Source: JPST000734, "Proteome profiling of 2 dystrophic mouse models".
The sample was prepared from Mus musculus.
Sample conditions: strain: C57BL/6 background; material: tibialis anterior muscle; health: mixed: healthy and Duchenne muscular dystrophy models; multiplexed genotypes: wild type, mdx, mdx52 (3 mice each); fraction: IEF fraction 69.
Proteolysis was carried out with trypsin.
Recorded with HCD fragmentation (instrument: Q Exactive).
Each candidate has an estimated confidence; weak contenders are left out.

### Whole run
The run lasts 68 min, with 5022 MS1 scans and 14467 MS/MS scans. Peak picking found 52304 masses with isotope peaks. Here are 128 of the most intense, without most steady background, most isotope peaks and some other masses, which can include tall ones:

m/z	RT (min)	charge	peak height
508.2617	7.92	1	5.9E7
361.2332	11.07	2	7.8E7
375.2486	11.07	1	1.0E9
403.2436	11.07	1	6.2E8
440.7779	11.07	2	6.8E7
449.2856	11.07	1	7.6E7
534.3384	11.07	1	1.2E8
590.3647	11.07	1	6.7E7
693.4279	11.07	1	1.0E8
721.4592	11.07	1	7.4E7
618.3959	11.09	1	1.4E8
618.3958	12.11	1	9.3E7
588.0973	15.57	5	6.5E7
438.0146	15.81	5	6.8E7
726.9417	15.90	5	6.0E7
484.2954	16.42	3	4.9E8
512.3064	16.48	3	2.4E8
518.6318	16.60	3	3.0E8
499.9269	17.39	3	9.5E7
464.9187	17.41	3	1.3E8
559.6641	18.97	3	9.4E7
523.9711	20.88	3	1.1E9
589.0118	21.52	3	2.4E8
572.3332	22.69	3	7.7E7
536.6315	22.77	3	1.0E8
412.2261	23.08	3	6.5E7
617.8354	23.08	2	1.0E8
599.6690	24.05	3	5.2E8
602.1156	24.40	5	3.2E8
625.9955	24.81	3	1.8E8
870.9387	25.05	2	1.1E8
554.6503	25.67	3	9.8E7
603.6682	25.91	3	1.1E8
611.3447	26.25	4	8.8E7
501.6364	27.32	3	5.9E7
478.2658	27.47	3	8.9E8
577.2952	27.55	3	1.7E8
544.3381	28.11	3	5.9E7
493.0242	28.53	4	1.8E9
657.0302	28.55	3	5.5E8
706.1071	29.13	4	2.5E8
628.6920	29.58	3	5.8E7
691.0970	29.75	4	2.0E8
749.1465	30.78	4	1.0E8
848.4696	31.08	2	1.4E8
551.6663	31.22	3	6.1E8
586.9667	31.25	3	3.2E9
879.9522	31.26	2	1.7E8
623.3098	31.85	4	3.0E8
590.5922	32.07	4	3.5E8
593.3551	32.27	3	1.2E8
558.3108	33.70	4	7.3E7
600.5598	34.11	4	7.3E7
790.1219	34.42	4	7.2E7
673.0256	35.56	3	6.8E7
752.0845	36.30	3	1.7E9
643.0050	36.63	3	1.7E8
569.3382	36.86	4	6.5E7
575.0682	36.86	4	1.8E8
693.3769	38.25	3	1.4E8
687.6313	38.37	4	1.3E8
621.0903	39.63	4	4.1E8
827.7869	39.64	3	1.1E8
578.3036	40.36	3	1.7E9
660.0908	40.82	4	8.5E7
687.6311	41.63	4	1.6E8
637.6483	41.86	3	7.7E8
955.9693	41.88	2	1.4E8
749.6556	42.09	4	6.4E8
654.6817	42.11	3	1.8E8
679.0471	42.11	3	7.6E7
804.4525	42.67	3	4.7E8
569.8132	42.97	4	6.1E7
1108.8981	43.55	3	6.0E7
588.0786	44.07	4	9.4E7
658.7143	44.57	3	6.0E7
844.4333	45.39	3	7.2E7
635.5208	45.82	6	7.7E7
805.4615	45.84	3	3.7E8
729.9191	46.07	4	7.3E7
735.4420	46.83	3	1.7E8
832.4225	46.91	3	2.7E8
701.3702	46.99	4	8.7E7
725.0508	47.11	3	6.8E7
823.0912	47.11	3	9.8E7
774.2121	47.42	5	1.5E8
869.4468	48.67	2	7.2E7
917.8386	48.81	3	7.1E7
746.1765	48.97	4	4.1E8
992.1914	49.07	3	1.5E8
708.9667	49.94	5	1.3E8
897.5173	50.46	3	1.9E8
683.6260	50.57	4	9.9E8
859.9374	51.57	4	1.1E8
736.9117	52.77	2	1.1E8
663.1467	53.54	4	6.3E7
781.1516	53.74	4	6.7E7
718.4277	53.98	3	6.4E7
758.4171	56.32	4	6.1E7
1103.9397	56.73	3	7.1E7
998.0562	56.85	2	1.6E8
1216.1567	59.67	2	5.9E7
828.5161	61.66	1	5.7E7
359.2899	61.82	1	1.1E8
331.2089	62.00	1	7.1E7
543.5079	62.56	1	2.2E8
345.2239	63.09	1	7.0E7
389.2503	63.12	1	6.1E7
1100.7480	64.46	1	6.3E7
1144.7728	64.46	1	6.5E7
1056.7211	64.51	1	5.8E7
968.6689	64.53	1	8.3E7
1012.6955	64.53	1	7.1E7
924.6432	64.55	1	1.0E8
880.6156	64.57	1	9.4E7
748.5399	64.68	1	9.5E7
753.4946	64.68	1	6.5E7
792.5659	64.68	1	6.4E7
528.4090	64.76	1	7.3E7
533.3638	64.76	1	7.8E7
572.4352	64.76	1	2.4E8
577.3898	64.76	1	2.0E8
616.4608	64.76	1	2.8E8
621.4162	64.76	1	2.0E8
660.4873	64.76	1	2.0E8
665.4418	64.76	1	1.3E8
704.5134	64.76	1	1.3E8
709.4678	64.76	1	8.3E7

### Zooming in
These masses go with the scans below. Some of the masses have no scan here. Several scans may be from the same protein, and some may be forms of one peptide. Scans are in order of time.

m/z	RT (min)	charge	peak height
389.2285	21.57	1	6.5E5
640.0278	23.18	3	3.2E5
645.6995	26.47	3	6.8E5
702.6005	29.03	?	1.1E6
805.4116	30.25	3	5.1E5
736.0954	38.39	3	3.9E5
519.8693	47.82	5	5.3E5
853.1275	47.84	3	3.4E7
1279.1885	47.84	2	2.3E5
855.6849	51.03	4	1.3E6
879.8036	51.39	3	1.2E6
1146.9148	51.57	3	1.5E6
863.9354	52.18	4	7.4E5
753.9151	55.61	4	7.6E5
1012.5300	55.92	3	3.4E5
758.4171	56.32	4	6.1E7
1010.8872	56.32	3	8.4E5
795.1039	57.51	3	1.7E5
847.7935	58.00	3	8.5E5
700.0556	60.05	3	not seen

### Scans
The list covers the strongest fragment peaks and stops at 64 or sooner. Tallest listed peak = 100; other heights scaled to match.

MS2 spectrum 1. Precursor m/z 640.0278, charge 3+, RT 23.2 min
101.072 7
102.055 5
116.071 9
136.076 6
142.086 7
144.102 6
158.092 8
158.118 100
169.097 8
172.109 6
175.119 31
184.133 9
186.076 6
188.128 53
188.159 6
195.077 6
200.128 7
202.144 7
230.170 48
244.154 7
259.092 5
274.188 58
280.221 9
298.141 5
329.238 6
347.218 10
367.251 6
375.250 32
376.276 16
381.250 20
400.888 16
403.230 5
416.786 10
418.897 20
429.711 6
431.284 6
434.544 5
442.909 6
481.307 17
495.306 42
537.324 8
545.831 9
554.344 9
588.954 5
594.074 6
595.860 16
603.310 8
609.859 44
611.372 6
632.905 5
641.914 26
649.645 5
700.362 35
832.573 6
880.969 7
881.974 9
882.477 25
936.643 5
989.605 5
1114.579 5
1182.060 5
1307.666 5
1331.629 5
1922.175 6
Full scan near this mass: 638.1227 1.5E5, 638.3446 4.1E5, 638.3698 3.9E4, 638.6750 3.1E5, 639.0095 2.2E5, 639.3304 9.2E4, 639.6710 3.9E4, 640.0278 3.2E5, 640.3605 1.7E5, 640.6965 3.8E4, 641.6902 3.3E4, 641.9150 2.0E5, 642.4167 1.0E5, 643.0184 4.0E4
Fragment matches:
274.188  y2
230.170  tag ion
609.859  b7++
495.306  b5++
700.362  y6
175.119  y1
381.250  b3++
545.831  b6++
603.310  y5
158.092  y1-NH3
101.072  imm(Q)
102.055  imm(E)
403.230  y3
298.141  internal-PAE
989.605  b5
Peptide: (tmt)-K(tmt)SSVETQPAEEVR [99%]
Source protein: Band 4.1-like protein 2 (Epb41l2, O70318)

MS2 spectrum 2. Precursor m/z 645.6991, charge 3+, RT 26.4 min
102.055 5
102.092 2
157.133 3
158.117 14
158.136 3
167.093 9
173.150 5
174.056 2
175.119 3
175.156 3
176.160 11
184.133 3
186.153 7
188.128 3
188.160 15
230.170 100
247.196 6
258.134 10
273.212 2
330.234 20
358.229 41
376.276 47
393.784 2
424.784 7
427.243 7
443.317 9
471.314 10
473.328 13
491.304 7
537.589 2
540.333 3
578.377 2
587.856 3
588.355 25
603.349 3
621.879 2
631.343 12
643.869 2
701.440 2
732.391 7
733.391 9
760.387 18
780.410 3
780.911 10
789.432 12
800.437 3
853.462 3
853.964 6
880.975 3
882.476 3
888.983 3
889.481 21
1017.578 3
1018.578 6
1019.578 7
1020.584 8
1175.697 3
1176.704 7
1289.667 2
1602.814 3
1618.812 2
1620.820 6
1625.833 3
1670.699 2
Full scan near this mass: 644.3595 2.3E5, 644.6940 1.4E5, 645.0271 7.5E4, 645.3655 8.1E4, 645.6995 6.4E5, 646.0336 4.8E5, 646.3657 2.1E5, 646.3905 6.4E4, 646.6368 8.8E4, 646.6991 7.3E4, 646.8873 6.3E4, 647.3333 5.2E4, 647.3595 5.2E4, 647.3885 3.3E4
Fragment matches:
230.170  tag ion
376.276  y1
358.229  b1
588.355  y6++
330.234  a1
760.387  b4
789.432  y9++
631.343  b3
471.314  b2
443.317  a2
424.784  y3++
732.391  a4
491.304  y2
102.055  imm(E)
780.410  b9++
1175.697  y6
603.349  a3
800.437  internal-PTEK(tmt)D
643.869  y7-H2O++
Peptide: (tmt)-QIC(cam)EPTEK(tmt)DK(tmt) [99%]
Source protein: Myomesin 2 (Myom2, Q14BI5)

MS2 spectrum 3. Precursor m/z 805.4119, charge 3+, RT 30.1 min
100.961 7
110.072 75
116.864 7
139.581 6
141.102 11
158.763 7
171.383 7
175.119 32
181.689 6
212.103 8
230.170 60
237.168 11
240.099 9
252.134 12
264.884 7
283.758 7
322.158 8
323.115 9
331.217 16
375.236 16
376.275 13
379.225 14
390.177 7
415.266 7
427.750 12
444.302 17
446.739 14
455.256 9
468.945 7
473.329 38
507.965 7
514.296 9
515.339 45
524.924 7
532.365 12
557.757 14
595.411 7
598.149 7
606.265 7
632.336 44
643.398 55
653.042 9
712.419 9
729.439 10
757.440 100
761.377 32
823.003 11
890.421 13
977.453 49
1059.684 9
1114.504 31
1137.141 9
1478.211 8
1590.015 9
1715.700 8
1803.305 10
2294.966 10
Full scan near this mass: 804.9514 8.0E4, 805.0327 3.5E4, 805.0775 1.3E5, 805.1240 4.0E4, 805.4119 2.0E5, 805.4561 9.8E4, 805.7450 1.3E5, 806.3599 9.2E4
Fragment matches:
757.440  b5
110.072  imm(H)
230.170  tag ion
643.398  b4
977.453  y9
515.339  b3
632.336  y6
761.377  y7
175.119  y1
1114.504  y10
444.302  b2
331.217  b1
375.236  y3
557.757  y10++
890.421  y8
212.103  internal-NP
Peptide: (tmt)-TLAQNPATSSVHSEEGAESIR with an M+1 precursor [99%]
Source protein: AP-5 complex subunit zeta-1 (Ap5z1, Q3U829)

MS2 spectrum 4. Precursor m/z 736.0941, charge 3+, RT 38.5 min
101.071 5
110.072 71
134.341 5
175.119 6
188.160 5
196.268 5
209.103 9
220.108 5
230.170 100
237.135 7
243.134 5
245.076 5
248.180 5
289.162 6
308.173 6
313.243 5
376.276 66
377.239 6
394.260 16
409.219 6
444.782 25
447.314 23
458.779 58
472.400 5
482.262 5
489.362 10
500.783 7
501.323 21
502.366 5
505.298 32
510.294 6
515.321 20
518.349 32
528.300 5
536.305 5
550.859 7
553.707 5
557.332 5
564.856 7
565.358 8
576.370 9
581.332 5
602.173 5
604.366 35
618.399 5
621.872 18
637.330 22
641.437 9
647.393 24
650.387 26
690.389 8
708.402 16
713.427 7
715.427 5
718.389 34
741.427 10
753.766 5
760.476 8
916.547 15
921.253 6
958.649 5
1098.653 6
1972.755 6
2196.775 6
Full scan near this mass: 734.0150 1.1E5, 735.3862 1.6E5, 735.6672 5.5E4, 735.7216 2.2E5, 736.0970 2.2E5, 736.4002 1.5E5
Fragment matches:
230.170  tag ion
376.276  y1
458.779  b4++
518.349  y3
650.387  b8++
647.393  y4
447.314  y2
501.323  y3-NH3
515.321  b5++
621.872  b7++
394.260  b3++
916.547  b4
641.437  b2-NH3
565.358  b6++ iso1
760.476  y5
564.856  b6++
Peptide: (tmt)-K(tmt)AEEIVNGM(ox)IEAAK(tmt) [99%]
Source protein: Alanine--tRNA ligase, cytoplasmic (Aars1, Q8BGQ7)

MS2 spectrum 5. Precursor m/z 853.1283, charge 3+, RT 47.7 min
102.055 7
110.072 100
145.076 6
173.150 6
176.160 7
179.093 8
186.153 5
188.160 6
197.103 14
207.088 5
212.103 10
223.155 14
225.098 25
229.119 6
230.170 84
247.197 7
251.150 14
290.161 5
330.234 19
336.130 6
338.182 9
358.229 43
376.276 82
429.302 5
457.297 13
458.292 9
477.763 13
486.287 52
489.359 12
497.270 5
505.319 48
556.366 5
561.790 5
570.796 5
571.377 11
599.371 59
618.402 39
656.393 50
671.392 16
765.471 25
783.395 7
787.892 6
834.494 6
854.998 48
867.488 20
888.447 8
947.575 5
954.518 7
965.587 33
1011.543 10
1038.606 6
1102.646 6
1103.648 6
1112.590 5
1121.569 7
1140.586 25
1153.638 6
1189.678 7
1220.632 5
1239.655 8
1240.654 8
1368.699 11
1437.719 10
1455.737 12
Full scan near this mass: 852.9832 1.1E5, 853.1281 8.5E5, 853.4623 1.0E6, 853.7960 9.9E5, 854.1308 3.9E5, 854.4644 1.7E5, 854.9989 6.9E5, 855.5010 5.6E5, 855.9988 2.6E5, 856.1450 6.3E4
Fragment matches:
110.072  imm(H)
230.170  tag ion
376.276  y1
599.371  b3
486.287  b2
656.393  b4
505.319  y2
358.229  b1
618.402  y3
965.587  y6
1140.586  b9
765.471  y4
225.098  internal-SH
867.488  b6
330.234  a1
223.155  internal-HL-CO
197.103  internal-SH-CO
251.150  internal-HL
1455.737  b12
1368.699  b11
571.377  a3
212.103  internal-PN
1011.543  b8
1437.719  b12-H2O
338.182  internal-SHL
458.292  a2
888.447  b15-NH3++
1240.654  b10 iso1
1239.655  b10
1189.678  y8
954.518  b7
102.055  imm(E)
834.494  y5-H2O
787.892  b13-H2O++
1103.648  y7 iso1
229.119  internal-EV
1102.646  y7
207.088  internal-SH-H2O
1112.590  a9
947.575  y6-H2O
Peptide: (tmt)-QQLGPNSGEVESHLSFLEK(tmt) [99%]
Source protein: Apolipoprotein A-IV (Apoa4, P06728)

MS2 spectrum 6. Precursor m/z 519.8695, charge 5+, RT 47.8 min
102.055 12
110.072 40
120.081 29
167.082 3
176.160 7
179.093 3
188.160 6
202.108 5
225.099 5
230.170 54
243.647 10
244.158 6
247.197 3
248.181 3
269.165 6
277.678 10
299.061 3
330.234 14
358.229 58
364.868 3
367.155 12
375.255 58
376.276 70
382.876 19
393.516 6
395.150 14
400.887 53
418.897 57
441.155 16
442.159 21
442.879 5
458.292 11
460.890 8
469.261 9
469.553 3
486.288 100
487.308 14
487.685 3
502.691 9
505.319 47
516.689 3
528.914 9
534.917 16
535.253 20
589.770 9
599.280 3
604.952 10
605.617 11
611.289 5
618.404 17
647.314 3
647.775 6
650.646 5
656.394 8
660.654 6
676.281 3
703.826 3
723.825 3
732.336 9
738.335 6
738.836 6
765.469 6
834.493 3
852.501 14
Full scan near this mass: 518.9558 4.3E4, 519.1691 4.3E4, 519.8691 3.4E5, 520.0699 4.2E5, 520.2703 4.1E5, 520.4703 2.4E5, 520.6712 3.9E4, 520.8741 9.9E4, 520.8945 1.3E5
Fragment matches:
486.288  b2
376.276  y1
358.229  b1
230.170  tag ion
505.319  y2
110.072  imm(H)
120.081  imm(F)
618.404  y3
487.308  y2-H2O
852.501  y5
330.234  a1
102.055  imm(E)
458.292  a2
469.261  b2-NH3
656.394  b4
244.158  y2-H2O++
765.469  y4
225.099  internal-SH
834.493  y5-H2O
647.314  y15+++
Peptide: (tmt)-QQLGPNSGEVESHLSFLEK(tmt) plus a calcium ion in place of two protons (+37.947 Da), site not determined [40%] or something else [60%]
Source protein: Apolipoprotein A-IV (Apoa4, P06728), if the peptide is right

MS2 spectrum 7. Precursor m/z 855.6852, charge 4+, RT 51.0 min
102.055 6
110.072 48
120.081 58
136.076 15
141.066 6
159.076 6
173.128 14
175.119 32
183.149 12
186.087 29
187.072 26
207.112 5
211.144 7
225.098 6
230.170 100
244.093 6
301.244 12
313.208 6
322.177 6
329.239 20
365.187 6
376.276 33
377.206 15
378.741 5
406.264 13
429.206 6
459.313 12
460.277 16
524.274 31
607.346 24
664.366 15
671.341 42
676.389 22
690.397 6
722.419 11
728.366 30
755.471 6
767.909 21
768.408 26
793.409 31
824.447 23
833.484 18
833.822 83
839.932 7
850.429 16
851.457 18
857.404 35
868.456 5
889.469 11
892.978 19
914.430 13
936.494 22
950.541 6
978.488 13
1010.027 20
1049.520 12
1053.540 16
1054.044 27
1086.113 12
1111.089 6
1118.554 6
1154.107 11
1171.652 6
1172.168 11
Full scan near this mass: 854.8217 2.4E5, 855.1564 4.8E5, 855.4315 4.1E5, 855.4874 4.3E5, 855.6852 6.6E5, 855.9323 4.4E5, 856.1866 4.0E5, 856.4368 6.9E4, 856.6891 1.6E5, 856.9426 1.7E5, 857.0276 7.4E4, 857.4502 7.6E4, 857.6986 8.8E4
Fragment matches:
230.170  tag ion
120.081  imm(F)
110.072  imm(H)
671.341  b3
857.404  b5
175.119  y1
793.409  y19+++
524.274  b2
728.366  b4
1054.044  y16++
768.408  y11++
607.346  b3-CH4SO
851.457  y7
460.277  b2-CH4SO
850.429  b6-CH4SO
136.076  imm(Y)
377.206  b1
664.366  b4-CH4SO
914.430  b6
978.488  b7-CH4SO
1049.520  b8-CH4SO
722.419  y6
1154.107  y18++
102.055  imm(E)
244.093  internal-GEG
Peptide: (tmt)-M(ox)FFGEGQASLSFSHLN(-nh3)K(tmt)DDEGLYTLR [35%] or something else [65%]
Source protein: Myomesin 2 (Myom2, Q14BI5), if the peptide is right

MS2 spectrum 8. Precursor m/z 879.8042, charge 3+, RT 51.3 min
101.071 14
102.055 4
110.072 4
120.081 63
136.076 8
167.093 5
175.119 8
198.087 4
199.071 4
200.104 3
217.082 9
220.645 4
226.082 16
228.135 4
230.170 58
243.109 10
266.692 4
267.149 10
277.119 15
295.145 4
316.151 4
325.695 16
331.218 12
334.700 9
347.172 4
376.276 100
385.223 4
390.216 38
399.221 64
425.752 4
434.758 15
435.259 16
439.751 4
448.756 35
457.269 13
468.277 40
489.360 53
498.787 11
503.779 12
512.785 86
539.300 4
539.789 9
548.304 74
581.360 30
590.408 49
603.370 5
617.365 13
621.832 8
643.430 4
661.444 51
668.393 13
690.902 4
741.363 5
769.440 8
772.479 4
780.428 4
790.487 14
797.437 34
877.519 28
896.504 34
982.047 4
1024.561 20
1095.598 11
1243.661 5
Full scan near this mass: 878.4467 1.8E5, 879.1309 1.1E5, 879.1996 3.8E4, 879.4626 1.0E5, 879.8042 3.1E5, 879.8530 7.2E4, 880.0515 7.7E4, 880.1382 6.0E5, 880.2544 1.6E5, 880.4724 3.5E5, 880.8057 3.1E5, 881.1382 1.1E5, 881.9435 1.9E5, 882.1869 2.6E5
Fragment matches:
376.276  y1
512.785  b7++
548.304  b8++
399.221  b5++
120.081  imm(F)
230.170  tag ion
489.360  y2
661.444  y4
590.408  y3
468.277  b2
390.216  b5-H2O++
448.756  b6++
797.437  b5
896.504  b6
581.360  b3
877.519  y6
1024.561  b7
325.695  b4-H2O++
277.119  internal-FE
101.071  imm(Q)
790.487  y5
668.393  b4
331.218  b1
503.779  b7-H2O++
1095.598  b8
267.149  internal-FF-CO
243.109  internal-NQ
539.789  b8-NH3++
334.700  b4++
217.082  internal-SE
769.440  a5
621.832  b9++
539.300  b8-H2O++
295.145  internal-FF
316.151  internal-SEV
347.172  internal-QAF
102.055  imm(E)
110.072  imm(H)
228.135  internal-VQ
772.479  y5-H2O
199.071  internal-SE-H2O
439.751  b6-H2O++
643.430  y4-H2O
200.104  internal-QA
Peptide: (tmt)-THLSEVQAFFENQSEATLK(tmt) [99%]
Source protein: Leucyl-cystinyl aminopeptidase (Lnpep, Q8C129)

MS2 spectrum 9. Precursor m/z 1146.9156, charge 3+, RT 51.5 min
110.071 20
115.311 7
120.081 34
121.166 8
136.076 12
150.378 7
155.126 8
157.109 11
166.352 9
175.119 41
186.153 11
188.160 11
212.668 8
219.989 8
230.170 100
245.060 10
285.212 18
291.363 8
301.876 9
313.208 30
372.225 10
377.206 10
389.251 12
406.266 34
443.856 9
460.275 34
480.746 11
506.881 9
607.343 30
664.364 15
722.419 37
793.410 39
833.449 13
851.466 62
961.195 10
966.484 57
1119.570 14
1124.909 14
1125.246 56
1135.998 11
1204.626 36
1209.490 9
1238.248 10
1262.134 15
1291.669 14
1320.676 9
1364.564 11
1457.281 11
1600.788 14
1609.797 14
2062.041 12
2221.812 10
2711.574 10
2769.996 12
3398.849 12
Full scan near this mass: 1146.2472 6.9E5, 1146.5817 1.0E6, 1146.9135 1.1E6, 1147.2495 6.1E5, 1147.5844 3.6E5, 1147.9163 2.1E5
Fragment matches:
230.170  tag ion
851.466  y7
966.484  y8
1125.246  precursor-CH4SO+++ iso1
175.119  y1
793.410  b5-CH4SO
722.419  y6
120.081  imm(F)
460.275  b2-CH4SO
607.343  b3-CH4SO
110.071  imm(H)
1262.134  y20++
664.364  b4-CH4SO
1124.909  precursor-CH4SO+++
833.449  y12++
389.251  y3
136.076  imm(Y)
157.109  y1-H2O
372.225  y3-NH3
377.206  b1
Peptide: (tmt)-M(ox)FFGEGQASLSFSHLNK(tmt)DDEGLYTLR with an M+2 precursor [85%] or something else [15%]
Source protein: Myomesin 2 (Myom2, Q14BI5)

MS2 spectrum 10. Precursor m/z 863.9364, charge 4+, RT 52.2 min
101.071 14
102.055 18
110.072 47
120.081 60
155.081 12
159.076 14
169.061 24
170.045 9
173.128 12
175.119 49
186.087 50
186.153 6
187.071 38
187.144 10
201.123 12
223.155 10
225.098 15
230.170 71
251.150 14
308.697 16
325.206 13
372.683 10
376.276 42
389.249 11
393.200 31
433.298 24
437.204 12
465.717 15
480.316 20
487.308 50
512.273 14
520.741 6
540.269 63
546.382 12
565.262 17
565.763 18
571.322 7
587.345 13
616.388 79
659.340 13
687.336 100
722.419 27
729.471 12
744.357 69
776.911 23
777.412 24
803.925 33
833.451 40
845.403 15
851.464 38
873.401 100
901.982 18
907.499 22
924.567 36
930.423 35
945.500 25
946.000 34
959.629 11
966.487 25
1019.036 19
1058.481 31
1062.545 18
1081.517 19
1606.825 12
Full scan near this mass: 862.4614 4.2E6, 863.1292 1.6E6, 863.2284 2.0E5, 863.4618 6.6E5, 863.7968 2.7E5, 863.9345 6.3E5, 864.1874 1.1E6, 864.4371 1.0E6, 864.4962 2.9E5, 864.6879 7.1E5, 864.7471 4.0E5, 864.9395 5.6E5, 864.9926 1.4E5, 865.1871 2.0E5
Fragment matches:
873.401  b5
687.336  b3
230.170  tag ion
744.357  b4
540.269  b2
120.081  imm(F)
186.087  internal-GQ
175.119  y1
110.072  imm(H)
833.451  y12++
851.464  y7
187.071  internal-GE
930.423  b6
946.000  y14++ iso1
393.200  b1
1058.481  b7
722.419  y6
966.487  y8
945.500  y14++
777.412  y11++ iso1
169.061  internal-GE-H2O
776.911  y11++
1019.036  y15++
1081.517  y9
901.982  y13++
102.055  imm(E)
1062.545  y16++
845.403  a5
225.098  internal-SH
101.071  imm(Q)
159.076  internal-AS
512.273  a2
251.150  internal-HL
659.340  a3
173.128  internal-SL-CO
201.123  internal-SL
389.249  y3
223.155  internal-HL-CO
Peptide: (tmt)-M(diox)FFGEGQASLSFSHLNK(tmt)DDEGLYTLR [90%]
Source protein: Myomesin 2 (Myom2, Q14BI5)

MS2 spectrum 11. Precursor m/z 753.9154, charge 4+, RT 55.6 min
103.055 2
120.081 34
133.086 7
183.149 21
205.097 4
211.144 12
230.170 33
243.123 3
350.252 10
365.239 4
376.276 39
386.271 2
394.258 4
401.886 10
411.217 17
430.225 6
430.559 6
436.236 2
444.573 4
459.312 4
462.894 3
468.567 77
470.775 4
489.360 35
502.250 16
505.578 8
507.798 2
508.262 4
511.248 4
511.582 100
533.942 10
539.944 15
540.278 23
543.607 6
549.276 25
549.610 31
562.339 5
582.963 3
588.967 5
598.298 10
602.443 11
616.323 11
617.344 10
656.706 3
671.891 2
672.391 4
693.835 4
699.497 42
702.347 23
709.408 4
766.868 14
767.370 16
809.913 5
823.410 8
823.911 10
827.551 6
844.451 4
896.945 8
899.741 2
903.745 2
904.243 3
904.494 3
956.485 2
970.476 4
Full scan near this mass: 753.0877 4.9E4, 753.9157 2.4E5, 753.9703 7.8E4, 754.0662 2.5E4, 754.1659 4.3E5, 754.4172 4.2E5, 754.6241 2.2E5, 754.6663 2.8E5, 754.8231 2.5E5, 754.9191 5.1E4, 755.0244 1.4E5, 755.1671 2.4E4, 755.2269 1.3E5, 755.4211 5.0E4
Fragment matches:
511.582  b12+++
468.567  b11+++
699.497  y4
376.276  y1
489.360  y2
120.081  imm(F)
230.170  tag ion
549.610  b13+++ iso1
549.276  b13+++
702.347  b11++
183.149  internal-PL-CO
411.217  b9+++
767.370  b12++ iso1
766.868  b12++
211.144  internal-PL
616.323  b9++
602.443  y3
350.252  y4++
598.298  b14+++
823.911  b13++ iso1
896.945  b14++
823.410  b13++
827.551  y6
430.559  b10+++ iso1
430.225  b10+++
205.097  internal-FG
693.835  b11-NH3++
970.476  b15++
470.775  b6++
386.271  b1
Peptide: (tmt)-RPQTVEGD(-h2o)HGDEIFFVFGAPLLK(tmt) [80%] or something else [20%]
Source protein: Carboxylesterase 1C (Ces1c, P23953), if the peptide is right

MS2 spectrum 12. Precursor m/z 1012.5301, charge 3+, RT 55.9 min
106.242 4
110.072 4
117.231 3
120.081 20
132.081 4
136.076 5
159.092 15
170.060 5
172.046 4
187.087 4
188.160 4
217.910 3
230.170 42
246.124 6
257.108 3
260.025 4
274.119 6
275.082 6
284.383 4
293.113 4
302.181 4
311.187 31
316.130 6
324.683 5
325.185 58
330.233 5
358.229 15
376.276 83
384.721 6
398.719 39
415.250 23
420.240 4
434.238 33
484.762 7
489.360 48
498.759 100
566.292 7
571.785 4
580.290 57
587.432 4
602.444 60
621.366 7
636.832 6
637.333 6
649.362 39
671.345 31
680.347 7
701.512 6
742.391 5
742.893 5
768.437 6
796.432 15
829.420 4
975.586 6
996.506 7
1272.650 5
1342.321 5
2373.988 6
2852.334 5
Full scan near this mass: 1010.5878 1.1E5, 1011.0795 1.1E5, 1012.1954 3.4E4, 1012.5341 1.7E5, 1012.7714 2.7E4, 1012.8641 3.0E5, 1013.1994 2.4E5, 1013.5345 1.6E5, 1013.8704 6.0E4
Fragment matches:
498.759  b7++
376.276  y1
602.444  y3
325.185  b4++
580.290  b8++
489.360  y2
230.170  tag ion
649.362  b4
398.719  b5++
434.238  b6++
671.345  b10-H2O++
415.250  b2
120.081  imm(F)
796.432  b5
159.092  imm(W)
358.229  b1
680.347  b10++
996.506  b7
621.366  a4
637.333  b9++ iso1
636.832  b9++
975.586  y6
701.512  y4
274.119  internal-SW
768.437  a5
316.130  internal-WE
246.124  internal-SW-CO
275.082  internal-C(cam)N
330.233  a1
136.076  imm(Y)
1272.650  b9
293.113  internal-EY
110.072  imm(H)
Peptide: (tmt)-QGPHFAEYLSWEVTGEC(cam)NVLLK(tmt) [99%]
Source protein: Myomesin-1 (Myom1, Q62234)

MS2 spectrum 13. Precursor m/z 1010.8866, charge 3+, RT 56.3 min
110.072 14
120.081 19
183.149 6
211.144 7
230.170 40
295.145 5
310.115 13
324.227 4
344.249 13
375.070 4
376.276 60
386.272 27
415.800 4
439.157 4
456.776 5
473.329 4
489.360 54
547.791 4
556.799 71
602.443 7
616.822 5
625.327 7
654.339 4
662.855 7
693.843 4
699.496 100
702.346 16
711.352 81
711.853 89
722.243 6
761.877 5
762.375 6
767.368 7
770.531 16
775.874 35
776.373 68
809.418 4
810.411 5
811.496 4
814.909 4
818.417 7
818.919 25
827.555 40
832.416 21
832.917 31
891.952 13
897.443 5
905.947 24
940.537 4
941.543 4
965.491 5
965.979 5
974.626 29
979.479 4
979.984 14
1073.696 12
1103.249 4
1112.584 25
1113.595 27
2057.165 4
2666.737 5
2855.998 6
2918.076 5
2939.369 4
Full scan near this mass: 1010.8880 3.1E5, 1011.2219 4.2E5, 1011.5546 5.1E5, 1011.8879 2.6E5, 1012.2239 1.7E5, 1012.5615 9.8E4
Fragment matches:
699.496  y4
711.853  b11++ iso1
711.352  b11++
556.799  b8++
376.276  y1
489.360  y2
230.170  tag ion
827.555  y6
775.874  b12++
832.917  b13++ iso1
974.626  y7
386.272  b1
1113.595  b8 iso1
1112.584  b8
905.947  b14++
832.416  b13++
120.081  imm(F)
770.531  y5
702.346  b11-H2O++
110.072  imm(H)
310.115  internal-GDH
1073.696  y8
602.443  y3
625.327  b9++
767.368  b12-NH3++
211.144  internal-PL
183.149  internal-PL-CO
897.443  b14-NH3++
295.145  internal-FF
979.479  b15++
811.496  b5
941.543  b6 iso1
940.537  b6
439.157  internal-EGDH
324.227  internal-PLL
547.791  b8-H2O++
Peptide: (tmt)-RPQTVEGDHGDEIFFVFGAPLLK(tmt) [99%]
Source protein: Carboxylesterase 1C (Ces1c, P23953)

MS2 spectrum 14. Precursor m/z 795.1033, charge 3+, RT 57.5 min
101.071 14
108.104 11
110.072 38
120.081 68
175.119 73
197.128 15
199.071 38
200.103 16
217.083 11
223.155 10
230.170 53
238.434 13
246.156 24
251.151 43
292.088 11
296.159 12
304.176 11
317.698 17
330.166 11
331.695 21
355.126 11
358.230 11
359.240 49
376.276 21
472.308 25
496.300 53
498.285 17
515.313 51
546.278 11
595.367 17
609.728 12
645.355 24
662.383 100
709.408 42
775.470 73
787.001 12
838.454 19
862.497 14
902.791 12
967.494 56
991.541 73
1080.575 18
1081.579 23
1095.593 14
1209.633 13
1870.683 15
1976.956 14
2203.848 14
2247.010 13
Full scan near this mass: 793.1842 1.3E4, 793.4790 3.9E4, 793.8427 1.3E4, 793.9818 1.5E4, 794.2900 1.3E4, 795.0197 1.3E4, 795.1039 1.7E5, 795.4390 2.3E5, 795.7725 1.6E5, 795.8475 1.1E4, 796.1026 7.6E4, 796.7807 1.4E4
Fragment matches:
662.383  b3
175.119  y1
991.541  b6
775.470  b4
120.081  imm(F)
967.494  y8
496.300  y4
230.170  tag ion
515.313  b2
359.240  y3
251.151  internal-HL
709.408  y6
199.071  internal-SE-H2O
110.072  imm(H)
645.355  b3-NH3
246.156  y2
1081.579  y9 iso1
331.695  b3++
838.454  y7
1080.575  y9
498.285  b2-NH3
595.367  y5
200.103  internal-AQ
862.497  b5
101.071  imm(Q)
358.230  b1
217.083  internal-SE
330.166  internal-LSE
223.155  internal-HL-CO
Peptide: (tmt)-QR(cit)FLSELAQLEENVHLAR [90%]
Source protein: Myomesin 2 (Myom2, Q14BI5)

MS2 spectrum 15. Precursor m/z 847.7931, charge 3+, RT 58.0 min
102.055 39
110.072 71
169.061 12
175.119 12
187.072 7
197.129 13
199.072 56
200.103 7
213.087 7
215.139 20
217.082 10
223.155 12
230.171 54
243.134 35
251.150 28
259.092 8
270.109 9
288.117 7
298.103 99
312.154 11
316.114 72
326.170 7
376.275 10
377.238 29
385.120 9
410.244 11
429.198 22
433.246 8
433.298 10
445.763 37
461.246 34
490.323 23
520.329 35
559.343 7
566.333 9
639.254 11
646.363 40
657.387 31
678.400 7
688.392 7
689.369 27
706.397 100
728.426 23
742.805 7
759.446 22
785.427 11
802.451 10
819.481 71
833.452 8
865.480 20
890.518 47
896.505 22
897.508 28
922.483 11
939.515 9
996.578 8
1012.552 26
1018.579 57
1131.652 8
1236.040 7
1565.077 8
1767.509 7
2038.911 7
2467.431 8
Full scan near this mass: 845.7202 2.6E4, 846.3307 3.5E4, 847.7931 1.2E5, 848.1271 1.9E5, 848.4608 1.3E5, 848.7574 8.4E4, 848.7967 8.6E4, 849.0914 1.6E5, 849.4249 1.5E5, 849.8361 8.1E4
Fragment matches:
706.397  b4
819.481  b5
110.072  imm(H)
1018.579  b7
230.171  tag ion
890.518  b6
102.055  imm(E)
461.246  y4
377.238  b1
689.369  y6
490.323  b2
175.119  y1
785.427  y7-NH3
922.483  y8-NH3
802.451  y7
939.515  y8
1131.652  b8
678.400  a4
688.392  b4-H2O
559.343  b3-H2O
Peptide: (tmt)-FLSELAQLEENVHLAR(cit)SQAR [60%] or (tmt)-FLSELAQLEENVHLARSQ(deam)AR [25%] or something else [15%]
Source protein: Myomesin 2 (Myom2, Q14BI5)

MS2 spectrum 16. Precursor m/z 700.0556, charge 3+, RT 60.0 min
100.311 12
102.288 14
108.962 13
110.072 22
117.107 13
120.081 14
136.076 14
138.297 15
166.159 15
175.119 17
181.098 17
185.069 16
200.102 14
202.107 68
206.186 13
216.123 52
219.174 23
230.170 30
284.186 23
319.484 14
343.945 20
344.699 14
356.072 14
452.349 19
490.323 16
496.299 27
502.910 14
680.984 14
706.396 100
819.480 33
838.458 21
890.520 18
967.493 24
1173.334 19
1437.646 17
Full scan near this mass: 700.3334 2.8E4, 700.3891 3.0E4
Relative to scan 14, this peptide measures about 285.14 Da lighter. The peaks in common include that scan's y1, y4, y7 and y8. Shifted by that mass: that scan's b4 to 490.323 (b2 here), b6 to 706.396 (b4 here).
Fragment matches:
706.396  b4
819.480  b5
230.170  tag ion
496.299  y4
967.493  y8
110.072  imm(H)
838.458  y7
890.520  b6
175.119  y1
490.323  b2
120.081  imm(F)
Peptide: (tmt)-FLSELAQLEENVHLAR [99%]
Source protein: Myomesin 2 (Myom2, Q14BI5)

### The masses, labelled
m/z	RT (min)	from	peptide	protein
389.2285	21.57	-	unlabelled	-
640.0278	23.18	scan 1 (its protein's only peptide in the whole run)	(tmt)-K(tmt)SSVETQPAEEVR	Epb41l2 (rests on one peptide)
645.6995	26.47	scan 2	(tmt)-QIC(cam)EPTEK(tmt)DK(tmt)	Myom2
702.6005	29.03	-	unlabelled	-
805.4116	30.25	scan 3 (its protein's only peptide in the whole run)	(tmt)-TLAQNPATSSVHSEEGAESIR with an M+1 precursor	Ap5z1 (rests on one peptide)
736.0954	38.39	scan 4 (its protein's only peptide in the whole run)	(tmt)-K(tmt)AEEIVNGM(ox)IEAAK(tmt)	Aars1 (rests on one peptide)
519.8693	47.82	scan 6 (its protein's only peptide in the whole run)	(tmt)-QQLGPNSGEVESHLSFLEK(tmt) with a calcium ion in place of two protons (+37.947 Da) (unlocalised) (only a guess)	Apoa4, if the peptide is right (rests on one peptide)
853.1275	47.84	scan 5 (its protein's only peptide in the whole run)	(tmt)-QQLGPNSGEVESHLSFLEK(tmt)	Apoa4 (rests on one peptide)
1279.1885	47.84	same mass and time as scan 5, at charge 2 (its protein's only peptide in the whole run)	(tmt)-QQLGPNSGEVESHLSFLEK(tmt)	Apoa4 (rests on one peptide)
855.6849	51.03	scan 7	(tmt)-M(ox)FFGEGQASLSFSHLN(-nh3)K(tmt)DDEGLYTLR (only a guess)	Myom2, if the peptide is right
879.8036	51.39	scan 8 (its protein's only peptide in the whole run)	(tmt)-THLSEVQAFFENQSEATLK(tmt)	Lnpep (rests on one peptide)
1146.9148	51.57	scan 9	(tmt)-M(ox)FFGEGQASLSFSHLNK(tmt)DDEGLYTLR with an M+2 precursor	Myom2
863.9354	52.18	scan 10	(tmt)-M(diox)FFGEGQASLSFSHLNK(tmt)DDEGLYTLR	Myom2
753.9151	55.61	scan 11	(tmt)-RPQTVEGD(-h2o)HGDEIFFVFGAPLLK(tmt) (uncertain)	Ces1c, if the peptide is right
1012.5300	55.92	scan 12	(tmt)-QGPHFAEYLSWEVTGEC(cam)NVLLK(tmt)	Myom1
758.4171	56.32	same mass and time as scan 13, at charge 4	(tmt)-RPQTVEGDHGDEIFFVFGAPLLK(tmt)	Ces1c
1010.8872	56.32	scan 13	(tmt)-RPQTVEGDHGDEIFFVFGAPLLK(tmt)	Ces1c
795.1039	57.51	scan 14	(tmt)-QR(cit)FLSELAQLEENVHLAR	Myom2
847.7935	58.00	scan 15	(tmt)-FLSELAQLEENVHLAR(cit)SQAR (site uncertain)	Myom2
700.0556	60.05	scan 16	(tmt)-FLSELAQLEENVHLAR	Myom2

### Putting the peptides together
- Scans 2, 9, 10, 14, 15 and 16: 5 peptides of Myomesin 2 (Myom2, Q14BI5). These scans cover residues 102-123, 331-356 and 1289-1298 of its 1463 residues. Scan 7 may belong here too.